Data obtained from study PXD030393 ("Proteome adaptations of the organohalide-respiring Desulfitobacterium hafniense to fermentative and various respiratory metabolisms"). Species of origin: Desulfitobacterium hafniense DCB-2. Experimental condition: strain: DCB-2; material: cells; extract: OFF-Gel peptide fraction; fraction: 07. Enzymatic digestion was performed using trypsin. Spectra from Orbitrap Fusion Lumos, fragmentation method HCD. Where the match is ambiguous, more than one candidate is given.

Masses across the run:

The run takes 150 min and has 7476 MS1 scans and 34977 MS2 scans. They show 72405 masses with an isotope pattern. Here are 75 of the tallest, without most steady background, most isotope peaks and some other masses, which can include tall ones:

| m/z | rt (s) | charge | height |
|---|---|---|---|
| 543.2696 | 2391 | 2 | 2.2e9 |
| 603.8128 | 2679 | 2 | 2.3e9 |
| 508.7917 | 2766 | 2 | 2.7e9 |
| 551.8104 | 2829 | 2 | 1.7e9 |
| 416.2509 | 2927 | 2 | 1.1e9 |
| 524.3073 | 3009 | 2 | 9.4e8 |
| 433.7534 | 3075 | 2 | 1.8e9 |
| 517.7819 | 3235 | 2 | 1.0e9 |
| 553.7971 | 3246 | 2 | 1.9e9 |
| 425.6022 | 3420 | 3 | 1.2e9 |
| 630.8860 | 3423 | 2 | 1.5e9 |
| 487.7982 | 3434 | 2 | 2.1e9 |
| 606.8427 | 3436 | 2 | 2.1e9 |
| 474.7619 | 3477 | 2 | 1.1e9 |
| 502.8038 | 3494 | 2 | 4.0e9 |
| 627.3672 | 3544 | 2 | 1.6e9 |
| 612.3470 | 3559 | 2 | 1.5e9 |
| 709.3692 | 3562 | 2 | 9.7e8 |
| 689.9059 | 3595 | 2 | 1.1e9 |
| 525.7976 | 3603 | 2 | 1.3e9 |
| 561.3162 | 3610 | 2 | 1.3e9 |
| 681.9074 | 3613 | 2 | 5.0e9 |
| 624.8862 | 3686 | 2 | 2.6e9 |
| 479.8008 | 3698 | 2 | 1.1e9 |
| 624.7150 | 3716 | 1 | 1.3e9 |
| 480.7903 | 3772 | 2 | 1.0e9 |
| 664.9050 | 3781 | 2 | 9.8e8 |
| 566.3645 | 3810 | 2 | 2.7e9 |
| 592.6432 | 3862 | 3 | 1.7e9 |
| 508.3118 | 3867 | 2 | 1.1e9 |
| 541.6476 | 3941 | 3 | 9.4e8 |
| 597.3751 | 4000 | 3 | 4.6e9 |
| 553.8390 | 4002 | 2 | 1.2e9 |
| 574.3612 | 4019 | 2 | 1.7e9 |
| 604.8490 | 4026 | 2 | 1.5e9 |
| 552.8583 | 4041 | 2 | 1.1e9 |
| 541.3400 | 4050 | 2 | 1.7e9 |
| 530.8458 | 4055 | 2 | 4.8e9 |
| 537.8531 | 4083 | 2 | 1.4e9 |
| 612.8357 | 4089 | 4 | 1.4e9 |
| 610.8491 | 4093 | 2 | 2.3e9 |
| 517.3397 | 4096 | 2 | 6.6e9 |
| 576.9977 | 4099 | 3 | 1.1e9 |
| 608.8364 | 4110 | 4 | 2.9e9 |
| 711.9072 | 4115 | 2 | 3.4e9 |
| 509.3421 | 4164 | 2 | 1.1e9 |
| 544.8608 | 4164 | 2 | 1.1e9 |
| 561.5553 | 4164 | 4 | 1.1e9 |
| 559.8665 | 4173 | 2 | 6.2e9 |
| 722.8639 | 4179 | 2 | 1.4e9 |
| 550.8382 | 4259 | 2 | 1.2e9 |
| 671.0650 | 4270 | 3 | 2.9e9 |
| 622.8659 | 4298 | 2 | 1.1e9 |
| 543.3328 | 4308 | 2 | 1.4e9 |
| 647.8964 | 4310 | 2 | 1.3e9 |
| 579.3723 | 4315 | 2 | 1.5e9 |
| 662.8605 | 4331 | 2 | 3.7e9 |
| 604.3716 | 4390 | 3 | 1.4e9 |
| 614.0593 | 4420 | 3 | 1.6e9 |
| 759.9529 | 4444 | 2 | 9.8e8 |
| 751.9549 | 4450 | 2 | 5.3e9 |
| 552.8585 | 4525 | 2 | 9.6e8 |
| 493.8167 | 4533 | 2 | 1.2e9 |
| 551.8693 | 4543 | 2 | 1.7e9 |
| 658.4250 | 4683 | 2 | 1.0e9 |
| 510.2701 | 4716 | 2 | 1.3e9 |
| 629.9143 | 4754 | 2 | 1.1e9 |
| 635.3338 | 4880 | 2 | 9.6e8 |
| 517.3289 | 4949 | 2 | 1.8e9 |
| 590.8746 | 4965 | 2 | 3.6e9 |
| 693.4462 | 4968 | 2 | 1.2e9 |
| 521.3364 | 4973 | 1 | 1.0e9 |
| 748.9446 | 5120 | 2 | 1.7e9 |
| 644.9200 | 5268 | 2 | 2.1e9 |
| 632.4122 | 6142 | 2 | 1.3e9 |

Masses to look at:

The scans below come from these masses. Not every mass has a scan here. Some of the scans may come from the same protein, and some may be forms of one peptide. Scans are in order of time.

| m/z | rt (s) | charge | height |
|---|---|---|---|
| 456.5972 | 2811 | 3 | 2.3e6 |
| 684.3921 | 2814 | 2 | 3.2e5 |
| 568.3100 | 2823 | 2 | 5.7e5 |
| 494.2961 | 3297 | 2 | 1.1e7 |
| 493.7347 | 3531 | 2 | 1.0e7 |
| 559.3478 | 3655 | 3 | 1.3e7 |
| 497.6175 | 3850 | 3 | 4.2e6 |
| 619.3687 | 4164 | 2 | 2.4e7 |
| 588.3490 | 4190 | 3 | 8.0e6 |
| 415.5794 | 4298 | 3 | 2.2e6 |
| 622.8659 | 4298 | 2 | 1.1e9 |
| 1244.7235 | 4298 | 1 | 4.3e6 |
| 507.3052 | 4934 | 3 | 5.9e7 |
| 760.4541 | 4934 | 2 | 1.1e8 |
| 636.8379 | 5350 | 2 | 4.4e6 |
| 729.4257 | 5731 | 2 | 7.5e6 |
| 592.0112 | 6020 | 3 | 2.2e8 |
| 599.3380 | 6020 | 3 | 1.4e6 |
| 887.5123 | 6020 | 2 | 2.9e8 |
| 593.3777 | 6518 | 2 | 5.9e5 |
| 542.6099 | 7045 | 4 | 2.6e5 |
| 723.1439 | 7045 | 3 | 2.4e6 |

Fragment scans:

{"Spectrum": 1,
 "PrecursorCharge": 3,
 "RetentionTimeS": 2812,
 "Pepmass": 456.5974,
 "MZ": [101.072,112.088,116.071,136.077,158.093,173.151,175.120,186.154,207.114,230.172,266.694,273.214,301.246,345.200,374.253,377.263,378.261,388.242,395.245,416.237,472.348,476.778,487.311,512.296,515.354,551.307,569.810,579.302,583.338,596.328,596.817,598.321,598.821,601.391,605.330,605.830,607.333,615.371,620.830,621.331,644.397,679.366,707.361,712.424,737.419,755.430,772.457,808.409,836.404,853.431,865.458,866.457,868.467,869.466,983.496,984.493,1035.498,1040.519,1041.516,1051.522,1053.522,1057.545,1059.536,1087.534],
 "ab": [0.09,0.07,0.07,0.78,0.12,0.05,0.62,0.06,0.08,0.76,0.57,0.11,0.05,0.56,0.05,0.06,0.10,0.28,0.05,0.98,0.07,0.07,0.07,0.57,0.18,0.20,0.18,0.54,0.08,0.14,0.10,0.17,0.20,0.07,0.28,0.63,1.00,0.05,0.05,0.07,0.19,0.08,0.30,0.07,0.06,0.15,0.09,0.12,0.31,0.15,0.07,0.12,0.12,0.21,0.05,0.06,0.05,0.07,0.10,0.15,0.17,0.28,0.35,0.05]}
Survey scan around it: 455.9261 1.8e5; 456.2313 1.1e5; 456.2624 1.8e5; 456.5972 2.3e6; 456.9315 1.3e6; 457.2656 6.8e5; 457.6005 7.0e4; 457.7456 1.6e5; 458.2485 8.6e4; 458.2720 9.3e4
Ion assignments:
175.120,y1
266.694,y2++
395.245,y4++
476.778,y5++
512.296,y6++
345.200,b1
416.237,b2
579.302,b3
707.361,b4
836.404,b5
158.093,y1-NH3
515.354,y2-NH3
644.397,y3-NH3
772.457,y4-NH3
388.242,a2
551.307,a3
679.366,a4
808.409,a5
487.311,internal-EK[TMT6plex]
615.371,internal-QEK[TMT6plex]
101.072,imm. Q
112.088,imm. R-NH3
136.077,imm. Y
230.172,cleaved tag
Best candidate: [TMT6plex]-DAYQEK[TMT6plex]R
Certainty: very high
Protein: 1,4-dihydroxy-2-naphthoyl-CoA synthase (menB, B8FTZ0)

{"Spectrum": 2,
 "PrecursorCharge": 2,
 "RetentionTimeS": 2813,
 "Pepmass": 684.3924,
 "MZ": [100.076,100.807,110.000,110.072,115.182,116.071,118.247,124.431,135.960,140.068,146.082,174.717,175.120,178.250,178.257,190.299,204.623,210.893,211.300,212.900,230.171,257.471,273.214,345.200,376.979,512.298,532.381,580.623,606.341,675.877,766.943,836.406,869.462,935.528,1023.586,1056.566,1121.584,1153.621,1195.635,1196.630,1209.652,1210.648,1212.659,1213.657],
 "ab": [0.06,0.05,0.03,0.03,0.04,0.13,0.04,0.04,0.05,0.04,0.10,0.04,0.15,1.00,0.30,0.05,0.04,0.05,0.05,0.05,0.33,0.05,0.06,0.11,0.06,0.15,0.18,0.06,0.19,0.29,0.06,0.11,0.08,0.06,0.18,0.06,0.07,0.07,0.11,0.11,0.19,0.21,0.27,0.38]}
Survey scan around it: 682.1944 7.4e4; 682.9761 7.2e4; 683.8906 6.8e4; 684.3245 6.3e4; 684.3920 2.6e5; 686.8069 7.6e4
The same neutral mass as scan 1, in a different charge state and at about the same time. The peaks in common include scan 1's b1, b5, y1 and y6++.
Ion assignments:
175.120,y1
532.381,y2
1023.586,y6
512.298,y6++
345.200,b1
836.406,b5
935.528,y5-NH3
675.877,parent-NH3++
230.171,cleaved tag
Best candidate: [TMT6plex]-DAYQEK[TMT6plex]R
Certainty: moderate
Protein: 1,4-dihydroxy-2-naphthoyl-CoA synthase (menB, B8FTZ0), if the peptide is right

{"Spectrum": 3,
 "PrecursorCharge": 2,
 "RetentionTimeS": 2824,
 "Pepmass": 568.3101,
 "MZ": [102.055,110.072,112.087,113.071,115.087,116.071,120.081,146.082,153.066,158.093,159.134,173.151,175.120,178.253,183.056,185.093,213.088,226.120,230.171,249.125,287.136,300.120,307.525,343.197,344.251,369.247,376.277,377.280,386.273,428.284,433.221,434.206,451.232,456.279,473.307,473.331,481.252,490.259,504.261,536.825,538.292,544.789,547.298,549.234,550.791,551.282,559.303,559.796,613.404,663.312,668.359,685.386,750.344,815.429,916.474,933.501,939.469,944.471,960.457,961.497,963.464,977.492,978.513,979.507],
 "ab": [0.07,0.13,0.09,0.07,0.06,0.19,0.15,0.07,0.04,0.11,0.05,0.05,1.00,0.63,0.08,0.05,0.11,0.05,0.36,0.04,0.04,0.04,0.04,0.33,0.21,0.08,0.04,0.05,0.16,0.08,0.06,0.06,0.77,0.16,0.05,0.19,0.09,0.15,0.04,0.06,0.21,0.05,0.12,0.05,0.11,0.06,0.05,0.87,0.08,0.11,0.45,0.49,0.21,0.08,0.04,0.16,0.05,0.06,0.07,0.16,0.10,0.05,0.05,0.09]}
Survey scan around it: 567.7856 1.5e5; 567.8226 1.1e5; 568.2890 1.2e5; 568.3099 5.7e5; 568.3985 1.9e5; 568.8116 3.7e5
Ion assignments:
175.120,y1
451.232,y3
663.312,y5
750.344,y6
386.273,b1
473.307,b2
685.386,b4
343.197,b4++
961.497,b6
481.252,b6++
158.093,y1-NH3
287.136,y2-NH3
433.221,y3-H2O
434.206,y3-NH3
549.234,y4-NH3
456.279,b2-NH3
668.359,b4-NH3
815.429,b5-NH3
944.471,b6-NH3
933.501,a6
559.303,parent-H2O++
559.796,parent-NH3++
185.093,internal-SP
213.088,internal-PD
300.120,internal-SPD
112.087,imm. R-NH3
120.081,imm. F
230.171,cleaved tag
Best candidate: [TMT6plex]-RSPDFQ[Deamidated]R
Certainty: high
Protein: 1,4-dihydroxy-2-naphthoyl-CoA synthase (menB, B8FTZ0)

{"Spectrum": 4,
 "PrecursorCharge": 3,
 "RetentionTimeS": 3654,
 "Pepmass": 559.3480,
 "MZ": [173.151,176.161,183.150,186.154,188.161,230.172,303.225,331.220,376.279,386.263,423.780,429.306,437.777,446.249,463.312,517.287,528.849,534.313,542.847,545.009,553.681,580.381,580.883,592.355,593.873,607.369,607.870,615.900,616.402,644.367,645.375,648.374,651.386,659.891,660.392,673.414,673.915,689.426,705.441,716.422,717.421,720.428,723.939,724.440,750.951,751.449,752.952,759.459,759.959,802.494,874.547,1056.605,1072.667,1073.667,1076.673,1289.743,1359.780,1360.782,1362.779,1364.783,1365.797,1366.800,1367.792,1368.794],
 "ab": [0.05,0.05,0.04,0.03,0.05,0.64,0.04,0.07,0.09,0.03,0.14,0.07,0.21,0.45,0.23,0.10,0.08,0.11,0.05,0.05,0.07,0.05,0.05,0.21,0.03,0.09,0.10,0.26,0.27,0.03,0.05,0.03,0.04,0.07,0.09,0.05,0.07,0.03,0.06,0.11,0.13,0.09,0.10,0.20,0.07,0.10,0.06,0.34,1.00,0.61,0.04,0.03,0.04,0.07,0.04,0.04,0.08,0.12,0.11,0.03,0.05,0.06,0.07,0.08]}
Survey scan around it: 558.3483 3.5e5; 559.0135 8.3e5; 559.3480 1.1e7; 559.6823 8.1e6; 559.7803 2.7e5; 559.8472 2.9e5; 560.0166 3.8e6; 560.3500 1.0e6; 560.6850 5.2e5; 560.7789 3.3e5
Ion assignments:
376.279,y1
463.312,y2
592.355,y3
705.441,y4
802.494,y5
580.381,y6++
615.900,y7++
673.414,y8++
331.220,b1
446.249,b2
517.287,b3
874.547,b4
437.777,b4++
542.847,b6++
607.369,b7++
303.225,a1
230.172,cleaved tag
580.883,y6++ isotope
607.870,b7++ isotope
616.402,y7++ isotope
673.915,y8++ isotope
Best candidate: [TMT6plex]-TN[Deamidated]AK[TMT6plex]PIESK[TMT6plex]
Certainty: very high
Protein: Chaperonin GroEL (groEL, B8FNT7)

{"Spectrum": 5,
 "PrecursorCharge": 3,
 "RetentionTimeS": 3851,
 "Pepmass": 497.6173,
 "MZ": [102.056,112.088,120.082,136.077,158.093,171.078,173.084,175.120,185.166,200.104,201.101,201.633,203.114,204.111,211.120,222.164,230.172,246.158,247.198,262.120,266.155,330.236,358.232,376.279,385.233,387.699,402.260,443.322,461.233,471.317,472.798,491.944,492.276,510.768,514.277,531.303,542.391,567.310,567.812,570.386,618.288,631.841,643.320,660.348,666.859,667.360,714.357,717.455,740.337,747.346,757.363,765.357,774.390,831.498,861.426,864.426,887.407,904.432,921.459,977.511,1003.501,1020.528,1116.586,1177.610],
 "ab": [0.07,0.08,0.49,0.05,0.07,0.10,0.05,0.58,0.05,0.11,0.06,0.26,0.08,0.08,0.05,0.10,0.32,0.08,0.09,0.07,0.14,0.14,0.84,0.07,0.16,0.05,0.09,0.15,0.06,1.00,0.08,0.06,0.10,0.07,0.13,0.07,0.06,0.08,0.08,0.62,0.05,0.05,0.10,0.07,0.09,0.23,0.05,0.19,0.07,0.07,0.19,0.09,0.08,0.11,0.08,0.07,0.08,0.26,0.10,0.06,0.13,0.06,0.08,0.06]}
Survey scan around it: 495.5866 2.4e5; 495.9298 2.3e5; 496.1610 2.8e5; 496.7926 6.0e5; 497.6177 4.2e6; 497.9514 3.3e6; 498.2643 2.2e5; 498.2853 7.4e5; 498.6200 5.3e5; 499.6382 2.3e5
Ion assignments:
175.120,y1
402.260,y3
201.633,y3++
531.303,y4
266.155,y4++
660.348,y5
774.390,y6
387.699,y6++
921.459,y7
461.233,y7++
1020.528,y8
510.768,y8++
567.310,y9++
358.232,b1
471.317,b2
570.386,b3
717.455,b4
831.498,b5
158.093,y1-NH3
385.233,y3-NH3
514.277,y4-NH3
643.320,y5-NH3
757.363,y6-NH3
904.432,y7-NH3
1003.501,y8-NH3
1116.586,y9-NH3
330.236,a1
443.322,a2
542.391,a3
491.944,parent-NH3+++
262.120,internal-FN
102.056,imm. E
112.088,imm. R-NH3
120.082,imm. F
230.172,cleaved tag
492.276,parent-NH3+++ isotope
567.812,y9++ isotope
Best candidate: [TMT6plex]-QIVFNEEARR
Certainty: very high
Protein: Chaperonin GroEL (groEL, B8FNT7)

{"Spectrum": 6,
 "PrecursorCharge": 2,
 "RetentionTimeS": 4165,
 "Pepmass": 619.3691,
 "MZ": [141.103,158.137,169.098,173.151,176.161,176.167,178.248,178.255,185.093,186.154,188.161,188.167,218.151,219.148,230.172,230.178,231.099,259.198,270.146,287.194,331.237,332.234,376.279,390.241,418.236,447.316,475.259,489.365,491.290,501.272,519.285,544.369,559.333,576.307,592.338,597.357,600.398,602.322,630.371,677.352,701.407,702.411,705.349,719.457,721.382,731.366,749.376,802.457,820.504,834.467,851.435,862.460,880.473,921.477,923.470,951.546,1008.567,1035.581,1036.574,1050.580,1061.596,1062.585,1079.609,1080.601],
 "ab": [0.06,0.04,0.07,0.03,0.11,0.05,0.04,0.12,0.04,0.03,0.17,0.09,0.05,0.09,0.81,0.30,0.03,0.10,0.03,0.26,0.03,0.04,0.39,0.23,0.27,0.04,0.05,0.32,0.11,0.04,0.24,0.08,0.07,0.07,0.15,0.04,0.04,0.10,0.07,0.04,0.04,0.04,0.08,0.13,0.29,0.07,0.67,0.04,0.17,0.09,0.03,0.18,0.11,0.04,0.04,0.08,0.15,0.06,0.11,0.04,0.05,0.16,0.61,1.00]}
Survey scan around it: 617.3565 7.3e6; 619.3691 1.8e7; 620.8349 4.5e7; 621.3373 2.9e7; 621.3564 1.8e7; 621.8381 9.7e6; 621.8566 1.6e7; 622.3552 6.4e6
Ion assignments:
376.279,y1
489.365,y2
719.457,y4
820.504,y5
951.546,y6
287.194,b1
418.236,b2
519.285,b3
749.376,b5
862.460,b6
600.398,y3-H2O
501.272,b3-H2O
602.322,b4-H2O
731.366,b5-H2O
259.198,a1
390.241,a2
491.290,a3
721.382,a5
834.467,a6
230.172,cleaved tag
Best candidate: [TMT6plex]-GMTTELK[TMT6plex]
Certainty: very high
Protein: Chaperonin GroEL (groEL, B8FNT7)

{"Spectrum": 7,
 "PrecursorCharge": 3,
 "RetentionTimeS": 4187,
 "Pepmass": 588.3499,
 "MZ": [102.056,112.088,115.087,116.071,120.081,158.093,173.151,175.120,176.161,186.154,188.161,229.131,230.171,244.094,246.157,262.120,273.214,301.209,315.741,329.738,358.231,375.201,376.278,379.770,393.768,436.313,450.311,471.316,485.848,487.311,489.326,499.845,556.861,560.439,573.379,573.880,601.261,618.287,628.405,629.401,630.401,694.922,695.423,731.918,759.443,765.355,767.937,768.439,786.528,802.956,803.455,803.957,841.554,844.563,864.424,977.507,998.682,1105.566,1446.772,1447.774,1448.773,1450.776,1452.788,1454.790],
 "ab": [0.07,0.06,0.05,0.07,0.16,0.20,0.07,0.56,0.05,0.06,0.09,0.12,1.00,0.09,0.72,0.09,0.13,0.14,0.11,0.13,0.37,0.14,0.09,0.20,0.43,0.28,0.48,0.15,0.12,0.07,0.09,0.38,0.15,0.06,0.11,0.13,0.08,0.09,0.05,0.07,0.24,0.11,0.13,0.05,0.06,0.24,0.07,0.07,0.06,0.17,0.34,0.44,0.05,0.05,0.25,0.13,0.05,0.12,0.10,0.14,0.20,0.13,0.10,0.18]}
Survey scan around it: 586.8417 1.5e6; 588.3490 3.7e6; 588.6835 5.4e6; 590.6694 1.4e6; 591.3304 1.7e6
Ion assignments:
175.120,y1
246.157,y2
375.201,y3
618.287,y5
765.355,y6
864.424,y7
977.507,y8
1105.566,y9
731.918,y10++
301.209,b1
329.738,b2++
786.528,b3
393.768,b3++
450.311,b4++
998.682,b5
499.845,b5++
573.379,b6++
630.401,b7++
694.922,b8++
759.443,b9++
158.093,y1-NH3
229.131,y2-NH3
601.261,y5-NH3
273.214,a1
244.094,internal-NE
262.120,internal-FN
102.056,imm. E
112.088,imm. R-NH3
120.081,imm. F
230.171,cleaved tag
573.880,b6++ isotope
695.423,b8++ isotope
Best candidate: [TMT6plex]-AK[TMT6plex]QIVFNEEAR
Certainty: very high
Protein: Chaperonin GroEL (groEL, B8FNT7)

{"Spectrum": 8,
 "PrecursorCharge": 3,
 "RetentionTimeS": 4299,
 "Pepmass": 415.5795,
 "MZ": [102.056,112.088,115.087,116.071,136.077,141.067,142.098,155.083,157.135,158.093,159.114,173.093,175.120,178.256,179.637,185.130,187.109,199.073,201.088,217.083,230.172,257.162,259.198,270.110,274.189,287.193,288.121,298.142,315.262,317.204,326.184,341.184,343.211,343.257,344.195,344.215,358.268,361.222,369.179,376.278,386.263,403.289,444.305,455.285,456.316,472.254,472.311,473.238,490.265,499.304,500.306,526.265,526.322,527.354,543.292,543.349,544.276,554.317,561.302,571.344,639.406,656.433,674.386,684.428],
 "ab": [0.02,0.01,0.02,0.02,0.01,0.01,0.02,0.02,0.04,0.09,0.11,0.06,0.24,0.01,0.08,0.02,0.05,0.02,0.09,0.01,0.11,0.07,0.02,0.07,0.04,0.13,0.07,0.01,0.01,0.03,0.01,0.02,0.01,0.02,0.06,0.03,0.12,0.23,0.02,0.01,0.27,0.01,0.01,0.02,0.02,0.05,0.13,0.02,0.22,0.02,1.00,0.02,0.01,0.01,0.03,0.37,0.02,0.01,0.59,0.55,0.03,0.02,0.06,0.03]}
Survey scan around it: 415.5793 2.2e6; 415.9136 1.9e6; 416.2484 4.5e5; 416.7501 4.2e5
Ion assignments:
175.120,y1
274.189,y2
361.222,y3
490.265,y4
561.302,y5
674.386,y6
287.193,b1
386.263,b2
500.306,b3
571.344,b4
684.428,b5
158.093,y1-NH3
257.162,y2-NH3
343.211,y3-H2O
344.195,y3-NH3
472.254,y4-H2O
473.238,y4-NH3
543.292,y5-H2O
544.276,y5-NH3
554.317,b4-NH3
259.198,a1
358.268,a2
472.311,a3
543.349,a4
656.433,a5
157.135,internal-AL-CO
159.114,internal-SV-CO
173.093,internal-AE-CO
185.130,internal-AL
187.109,internal-SV
199.073,internal-ES-H2O
201.088,internal-AE
217.083,internal-ES
270.110,internal-AES-H2O
288.121,internal-AES
102.056,imm. E
112.088,imm. R-NH3
230.172,cleaved tag
Best candidate: [TMT6plex]-GVNALAESVR
Certainty: very high
Protein: Chaperonin GroEL (groEL, B8FNT7)

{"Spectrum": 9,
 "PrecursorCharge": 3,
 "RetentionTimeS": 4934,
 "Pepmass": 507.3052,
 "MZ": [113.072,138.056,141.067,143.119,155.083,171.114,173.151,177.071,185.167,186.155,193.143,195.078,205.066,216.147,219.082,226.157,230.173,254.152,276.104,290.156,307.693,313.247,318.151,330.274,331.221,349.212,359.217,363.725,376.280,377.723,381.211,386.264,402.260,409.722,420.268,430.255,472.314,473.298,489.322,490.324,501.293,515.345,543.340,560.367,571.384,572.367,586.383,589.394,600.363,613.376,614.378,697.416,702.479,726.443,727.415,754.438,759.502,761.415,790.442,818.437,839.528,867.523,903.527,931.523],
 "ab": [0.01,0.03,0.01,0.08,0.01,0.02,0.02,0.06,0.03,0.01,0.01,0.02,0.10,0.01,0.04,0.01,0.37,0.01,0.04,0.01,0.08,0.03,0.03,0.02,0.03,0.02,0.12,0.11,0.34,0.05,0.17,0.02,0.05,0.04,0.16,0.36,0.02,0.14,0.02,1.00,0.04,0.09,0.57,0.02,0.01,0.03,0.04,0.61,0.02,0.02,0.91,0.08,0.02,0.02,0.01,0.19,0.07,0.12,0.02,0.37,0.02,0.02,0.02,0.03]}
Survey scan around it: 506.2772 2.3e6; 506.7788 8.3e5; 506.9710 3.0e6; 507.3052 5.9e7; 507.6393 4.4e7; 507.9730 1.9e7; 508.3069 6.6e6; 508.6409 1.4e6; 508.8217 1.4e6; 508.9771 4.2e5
Ion assignments:
376.280,y1
490.324,y2
589.394,y3
702.479,y4
759.502,y5
359.217,b1
430.255,b2
543.340,b3
614.378,b4
761.415,b5
818.437,b6
931.523,b7
472.314,y2-H2O
473.298,y2-NH3
571.384,y3-H2O
572.367,y3-NH3
697.416,b5-CH4SO
754.438,b6-CH4SO
867.523,b7-CH4SO
331.221,a1
402.260,a2
515.345,a3
586.383,a4
790.442,a6
903.527,a7
143.119,internal-GL-CO
171.114,internal-GL
177.071,internal-M[Oxidation]G-CO
205.066,internal-M[Oxidation]G
219.082,internal-AM[Oxidation]
276.104,internal-AM[Oxidation]G
318.151,internal-M[Oxidation]GL
230.173,cleaved tag
Best candidate: [TMT6plex]-EALAM[Oxidation]GLVNK[TMT6plex]
Certainty: very high
Protein: 1,4-dihydroxy-2-naphthoyl-CoA synthase (menB, B8FTZ0)

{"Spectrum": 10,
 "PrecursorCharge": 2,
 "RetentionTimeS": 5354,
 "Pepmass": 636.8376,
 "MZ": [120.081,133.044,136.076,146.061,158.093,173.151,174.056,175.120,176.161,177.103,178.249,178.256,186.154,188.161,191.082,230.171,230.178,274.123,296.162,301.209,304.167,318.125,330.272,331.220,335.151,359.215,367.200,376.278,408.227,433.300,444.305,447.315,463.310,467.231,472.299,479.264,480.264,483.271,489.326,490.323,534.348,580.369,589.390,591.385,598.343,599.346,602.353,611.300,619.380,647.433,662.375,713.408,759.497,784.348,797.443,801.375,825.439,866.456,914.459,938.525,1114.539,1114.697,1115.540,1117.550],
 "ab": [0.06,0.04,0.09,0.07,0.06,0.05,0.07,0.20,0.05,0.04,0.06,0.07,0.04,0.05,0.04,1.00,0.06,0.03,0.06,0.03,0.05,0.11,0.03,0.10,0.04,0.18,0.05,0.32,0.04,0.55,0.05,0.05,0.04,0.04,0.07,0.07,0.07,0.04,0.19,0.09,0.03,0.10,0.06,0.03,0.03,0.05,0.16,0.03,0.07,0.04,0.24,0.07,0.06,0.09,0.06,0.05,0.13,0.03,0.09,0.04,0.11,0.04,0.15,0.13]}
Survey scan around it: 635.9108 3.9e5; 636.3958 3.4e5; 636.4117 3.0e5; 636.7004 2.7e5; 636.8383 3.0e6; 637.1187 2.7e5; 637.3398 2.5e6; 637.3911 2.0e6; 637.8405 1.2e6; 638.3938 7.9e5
Ion assignments:
175.120,y1
335.151,y2
611.300,y4
801.375,y5
914.459,y6
359.215,b1
472.299,b2
662.375,b3
825.439,b4
938.525,b5
158.093,y1-NH3
318.125,y2-NH3
784.348,y5-NH3
331.220,a1
444.305,a2
797.443,a4
467.231,internal-IW[Trp->Kynurenin]Y
133.044,imm. C(cam)
136.076,imm. Y
230.171,cleaved tag
Best candidate: [TMT6plex]-EIW[Trp->Kynurenin]YLC[Carbamidomethyl]R
Certainty: high
Protein: 1,4-dihydroxy-2-naphthoyl-CoA synthase (menB, B8FTZ0)

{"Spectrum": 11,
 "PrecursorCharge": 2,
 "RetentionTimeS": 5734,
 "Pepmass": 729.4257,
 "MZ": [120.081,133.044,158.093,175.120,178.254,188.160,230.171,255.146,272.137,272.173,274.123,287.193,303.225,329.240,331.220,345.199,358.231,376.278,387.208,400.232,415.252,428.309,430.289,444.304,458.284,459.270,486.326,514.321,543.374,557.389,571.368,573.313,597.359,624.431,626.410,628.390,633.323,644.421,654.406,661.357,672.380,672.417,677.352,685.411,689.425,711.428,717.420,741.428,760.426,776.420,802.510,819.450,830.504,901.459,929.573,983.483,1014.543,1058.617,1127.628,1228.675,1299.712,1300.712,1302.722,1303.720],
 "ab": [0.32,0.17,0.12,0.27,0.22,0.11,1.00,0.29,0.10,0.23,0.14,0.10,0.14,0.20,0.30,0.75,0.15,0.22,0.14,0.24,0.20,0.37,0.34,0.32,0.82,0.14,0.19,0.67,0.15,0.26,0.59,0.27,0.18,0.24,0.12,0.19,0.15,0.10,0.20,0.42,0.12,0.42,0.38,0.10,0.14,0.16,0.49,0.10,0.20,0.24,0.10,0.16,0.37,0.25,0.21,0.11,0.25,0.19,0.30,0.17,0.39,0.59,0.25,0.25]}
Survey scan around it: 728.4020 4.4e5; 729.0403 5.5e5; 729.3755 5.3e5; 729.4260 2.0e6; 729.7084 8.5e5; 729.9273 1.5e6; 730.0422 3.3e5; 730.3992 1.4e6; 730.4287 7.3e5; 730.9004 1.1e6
Ion assignments:
175.120,y1
272.173,y2
400.232,y3
741.428,y6
901.459,y7
1014.543,y8
1127.628,y9
331.220,b1
444.304,b2
557.389,b3
717.420,b4
830.504,b5
929.573,b6
1058.617,b7
158.093,y1-NH3
255.146,y2-NH3
303.225,a1
689.425,a4
802.510,a5
387.208,internal-LLC[Carbamidomethyl]
133.044,imm. C(cam)
230.171,cleaved tag
Best candidate: [TMT6plex]-TLLC[Carbamidomethyl]IVEQPR
Certainty: very high
Protein: Recombination protein RecR (recR, B8FY16)

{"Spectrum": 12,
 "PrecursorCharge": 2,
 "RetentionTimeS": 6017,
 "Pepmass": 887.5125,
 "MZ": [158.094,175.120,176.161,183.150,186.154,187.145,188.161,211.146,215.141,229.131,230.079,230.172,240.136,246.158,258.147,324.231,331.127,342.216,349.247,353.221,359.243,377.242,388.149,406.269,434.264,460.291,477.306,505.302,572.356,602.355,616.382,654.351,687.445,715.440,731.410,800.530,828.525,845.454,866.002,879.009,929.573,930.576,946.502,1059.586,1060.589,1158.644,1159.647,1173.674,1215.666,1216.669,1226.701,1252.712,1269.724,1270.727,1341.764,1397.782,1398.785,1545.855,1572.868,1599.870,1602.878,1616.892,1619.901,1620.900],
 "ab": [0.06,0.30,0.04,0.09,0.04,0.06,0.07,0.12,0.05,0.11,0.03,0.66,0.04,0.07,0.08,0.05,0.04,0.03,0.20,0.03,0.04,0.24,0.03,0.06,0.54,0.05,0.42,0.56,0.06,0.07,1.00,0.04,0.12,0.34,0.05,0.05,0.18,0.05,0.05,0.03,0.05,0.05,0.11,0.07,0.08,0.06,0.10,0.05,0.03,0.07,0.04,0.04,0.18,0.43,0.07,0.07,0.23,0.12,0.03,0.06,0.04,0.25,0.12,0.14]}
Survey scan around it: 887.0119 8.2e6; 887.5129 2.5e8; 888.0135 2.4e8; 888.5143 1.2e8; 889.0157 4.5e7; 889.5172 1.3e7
Ion assignments:
175.120,y1
246.158,y2
359.243,y3
460.291,y4
616.382,y6
731.410,y7
845.454,y8
946.502,y9
1059.586,y10
1269.724,y12
1397.782,y14
377.242,b1
434.264,b2
505.302,b3
602.355,b4
715.440,b5
828.525,b6
929.573,b7
1158.644,b9
1215.666,b10
158.094,y1-NH3
229.131,y2-NH3
342.216,y3-NH3
349.247,a1
406.269,a2
477.306,a3
687.445,a5
800.530,a6
183.150,internal-PL-CO
187.145,internal-IT-CO
211.146,internal-PL
215.141,internal-IT
230.079,internal-ND
240.136,internal-GVT-H2O
258.147,internal-GVT
324.231,internal-PLI
331.127,internal-TND
388.149,internal-TNDG
654.351,internal-PLITND
230.172,cleaved tag
930.576,b7 isotope
1060.589,y10 isotope
Best candidate: [TMT6plex]-FGAPLITNDGVTIAR
Certainty: very high
Protein: Chaperonin GroEL (groEL, B8FNT7)

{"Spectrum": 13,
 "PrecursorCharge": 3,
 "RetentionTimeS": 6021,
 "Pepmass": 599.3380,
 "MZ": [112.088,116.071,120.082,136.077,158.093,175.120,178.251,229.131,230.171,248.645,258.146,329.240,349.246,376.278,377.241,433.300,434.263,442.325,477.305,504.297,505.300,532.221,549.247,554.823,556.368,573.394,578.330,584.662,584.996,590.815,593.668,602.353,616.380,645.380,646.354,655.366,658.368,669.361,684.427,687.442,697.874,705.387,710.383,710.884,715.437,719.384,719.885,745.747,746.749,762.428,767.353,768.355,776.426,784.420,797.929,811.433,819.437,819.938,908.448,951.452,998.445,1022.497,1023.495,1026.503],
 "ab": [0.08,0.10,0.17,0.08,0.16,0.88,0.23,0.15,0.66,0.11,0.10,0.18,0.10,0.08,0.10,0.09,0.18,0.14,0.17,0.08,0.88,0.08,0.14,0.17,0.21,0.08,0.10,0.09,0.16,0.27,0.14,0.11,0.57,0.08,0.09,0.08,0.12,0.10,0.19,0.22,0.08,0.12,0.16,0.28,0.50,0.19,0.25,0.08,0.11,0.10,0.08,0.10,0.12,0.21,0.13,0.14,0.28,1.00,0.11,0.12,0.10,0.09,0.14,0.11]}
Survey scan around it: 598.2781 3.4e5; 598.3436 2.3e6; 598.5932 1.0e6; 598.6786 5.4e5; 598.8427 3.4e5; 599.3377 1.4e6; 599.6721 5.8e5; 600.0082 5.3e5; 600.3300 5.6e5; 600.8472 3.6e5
Relative to scan 12, the neutral mass is about 21.98 Da heavier. Shared peaks include that scan's b1, b2, b3, b4, b5, y1 and y6.
Ion assignments:
175.120,y1
616.380,y6
646.354,y12++
710.383,y14++
377.241,b1
434.263,b2
505.300,b3
602.353,b4
715.437,b5
158.093,y1-NH3
229.131,y2-NH3
951.452,y9-NH3
349.246,a1
477.305,a3
687.442,a5
593.668,parent-NH3+++
258.146,internal-GVT
112.088,imm. R-NH3
120.082,imm. F
230.171,cleaved tag
Best candidate: [TMT6plex]-FGAPLITNDGVTIAR and a sodium ion in place of a proton (+21.982 Da), position not fixed by the fragments
Certainty: high
Protein: Chaperonin GroEL (groEL, B8FNT7)

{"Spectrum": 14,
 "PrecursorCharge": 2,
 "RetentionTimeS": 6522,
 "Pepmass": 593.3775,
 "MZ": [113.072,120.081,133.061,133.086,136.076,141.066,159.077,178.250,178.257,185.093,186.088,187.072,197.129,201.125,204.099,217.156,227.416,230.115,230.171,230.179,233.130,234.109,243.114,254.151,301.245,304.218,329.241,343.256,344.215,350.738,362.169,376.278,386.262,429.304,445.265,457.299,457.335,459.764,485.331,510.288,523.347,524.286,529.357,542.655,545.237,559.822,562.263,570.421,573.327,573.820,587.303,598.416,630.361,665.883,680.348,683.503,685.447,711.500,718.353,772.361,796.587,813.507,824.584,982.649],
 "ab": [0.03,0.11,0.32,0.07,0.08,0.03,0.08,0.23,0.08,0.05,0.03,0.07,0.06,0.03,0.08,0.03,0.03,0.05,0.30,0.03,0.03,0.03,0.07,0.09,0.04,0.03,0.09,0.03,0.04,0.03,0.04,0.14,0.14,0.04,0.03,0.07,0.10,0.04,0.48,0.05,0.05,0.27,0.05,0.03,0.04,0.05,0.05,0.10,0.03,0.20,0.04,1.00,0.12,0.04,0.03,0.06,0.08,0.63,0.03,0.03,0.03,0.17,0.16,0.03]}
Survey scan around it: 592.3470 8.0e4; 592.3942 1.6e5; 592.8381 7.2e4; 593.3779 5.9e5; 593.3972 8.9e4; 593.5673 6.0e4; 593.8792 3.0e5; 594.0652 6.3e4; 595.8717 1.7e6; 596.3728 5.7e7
Ion assignments:
133.061,y1
204.099,y2
362.169,y4
329.241,b1
386.262,b2
485.331,b3
598.416,b4
711.500,b5
824.584,b6
982.649,b8
186.088,y2-H2O
187.072,y2-NH3
301.245,a1
457.335,a3
570.421,a4
683.503,a5
796.587,a6
141.066,internal-TG-H2O
159.077,internal-TG
230.115,internal-TGA
230.171,cleaved tag
Best candidate: [TMT6plex]-VGVIILTGAN
Certainty: very high
Protein: 1,4-dihydroxy-2-naphthoyl-CoA synthase (menB, B8FTZ0)

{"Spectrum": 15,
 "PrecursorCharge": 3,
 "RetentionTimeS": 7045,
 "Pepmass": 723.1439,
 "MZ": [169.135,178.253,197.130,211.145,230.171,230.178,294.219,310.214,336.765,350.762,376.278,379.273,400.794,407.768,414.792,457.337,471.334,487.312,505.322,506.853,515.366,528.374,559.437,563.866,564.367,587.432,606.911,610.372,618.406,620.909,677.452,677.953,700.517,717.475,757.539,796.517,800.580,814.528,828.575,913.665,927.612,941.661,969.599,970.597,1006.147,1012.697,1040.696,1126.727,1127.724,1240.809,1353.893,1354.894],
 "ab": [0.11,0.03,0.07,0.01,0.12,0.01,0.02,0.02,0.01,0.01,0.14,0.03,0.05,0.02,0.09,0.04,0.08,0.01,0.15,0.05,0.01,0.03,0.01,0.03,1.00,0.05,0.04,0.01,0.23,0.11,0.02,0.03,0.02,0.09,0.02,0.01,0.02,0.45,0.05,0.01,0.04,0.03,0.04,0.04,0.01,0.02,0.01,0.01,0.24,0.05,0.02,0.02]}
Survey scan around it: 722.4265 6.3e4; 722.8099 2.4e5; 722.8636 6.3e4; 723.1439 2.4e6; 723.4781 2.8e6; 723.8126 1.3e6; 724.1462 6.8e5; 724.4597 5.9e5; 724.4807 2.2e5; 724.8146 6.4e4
Ion assignments:
376.278,y1
505.322,y2
618.406,y3
717.475,y4
814.528,y5
407.768,y5++
927.612,y6
1040.696,y7
587.432,b1
294.219,b1++
700.517,b2
350.762,b2++
757.539,b3
379.273,b3++
828.575,b4
414.792,b4++
941.661,b5
471.334,b5++
1012.697,b6
506.853,b6++
1127.724,b7
564.367,b7++
1240.809,b8
620.909,b8++
1353.893,b9
677.452,b9++
487.312,y2-H2O
796.517,y5-H2O
559.437,a1
800.580,a4
913.665,a5
169.135,internal-PV-CO
197.130,internal-PV
211.145,internal-LP
310.214,internal-LPV
230.171,cleaved tag
677.953,b9++ isotope
1354.894,b9 isotope
Best candidate: [TMT6plex]-K[TMT6plex]IGAIADILPVLEK[TMT6plex]
Certainty: very high
Protein: Chaperonin GroEL (groEL, B8FNT7)

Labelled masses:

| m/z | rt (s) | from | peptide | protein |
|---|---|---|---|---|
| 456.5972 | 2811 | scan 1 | [TMT6plex]-DAYQEK[TMT6plex]R | menB |
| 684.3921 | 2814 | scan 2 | [TMT6plex]-DAYQEK[TMT6plex]R (uncertain) | menB, if the peptide is right |
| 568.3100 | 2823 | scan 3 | [TMT6plex]-RSPDFQ[Deamidated]R | menB |
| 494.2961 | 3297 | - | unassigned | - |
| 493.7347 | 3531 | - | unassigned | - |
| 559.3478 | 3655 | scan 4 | [TMT6plex]-TN[Deamidated]AK[TMT6plex]PIESK[TMT6plex] | groEL |
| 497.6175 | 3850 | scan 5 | [TMT6plex]-QIVFNEEARR | groEL |
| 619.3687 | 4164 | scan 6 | [TMT6plex]-GMTTELK[TMT6plex] | groEL |
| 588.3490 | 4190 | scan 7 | [TMT6plex]-AK[TMT6plex]QIVFNEEAR | groEL |
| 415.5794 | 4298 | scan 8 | [TMT6plex]-GVNALAESVR | groEL |
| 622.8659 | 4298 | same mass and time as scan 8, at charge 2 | [TMT6plex]-GVNALAESVR | groEL |
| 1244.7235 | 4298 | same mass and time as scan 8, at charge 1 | [TMT6plex]-GVNALAESVR | groEL |
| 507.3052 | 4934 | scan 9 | [TMT6plex]-EALAM[Oxidation]GLVNK[TMT6plex] | menB |
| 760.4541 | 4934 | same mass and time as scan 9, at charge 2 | [TMT6plex]-EALAM[Oxidation]GLVNK[TMT6plex] | menB |
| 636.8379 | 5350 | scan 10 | [TMT6plex]-EIW[Trp->Kynurenin]YLC[Carbamidomethyl]R | menB |
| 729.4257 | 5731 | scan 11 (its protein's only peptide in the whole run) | [TMT6plex]-TLLC[Carbamidomethyl]IVEQPR | recR (rests on one peptide) |
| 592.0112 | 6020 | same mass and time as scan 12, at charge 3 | [TMT6plex]-FGAPLITNDGVTIAR | groEL |
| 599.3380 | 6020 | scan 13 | [TMT6plex]-FGAPLITNDGVTIAR plus a sodium ion in place of a proton (+21.982 Da), site not determined | groEL |
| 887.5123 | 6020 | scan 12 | [TMT6plex]-FGAPLITNDGVTIAR | groEL |
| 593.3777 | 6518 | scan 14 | [TMT6plex]-VGVIILTGAN | menB |
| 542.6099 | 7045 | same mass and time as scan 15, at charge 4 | [TMT6plex]-K[TMT6plex]IGAIADILPVLEK[TMT6plex] | groEL |
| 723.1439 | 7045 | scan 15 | [TMT6plex]-K[TMT6plex]IGAIADILPVLEK[TMT6plex] | groEL |

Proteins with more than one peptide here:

- Scans 1, 3, 9, 10 and 14: 5 peptides of 1,4-dihydroxy-2-naphthoyl-CoA synthase (menB, B8FTZ0). These scans cover residues 58-67, 176-182, 188-197 and 262-274 of its 279 residues. Scan 2 may belong here too.
- Scans 4, 5, 6, 7, 8, 12, 13 and 15: 7 peptides of Chaperonin GroEL (groEL, B8FNT7). These scans cover residues 2-13, 18-27, 43-57, 132-140, 180-186 and 224-237 of its 544 residues.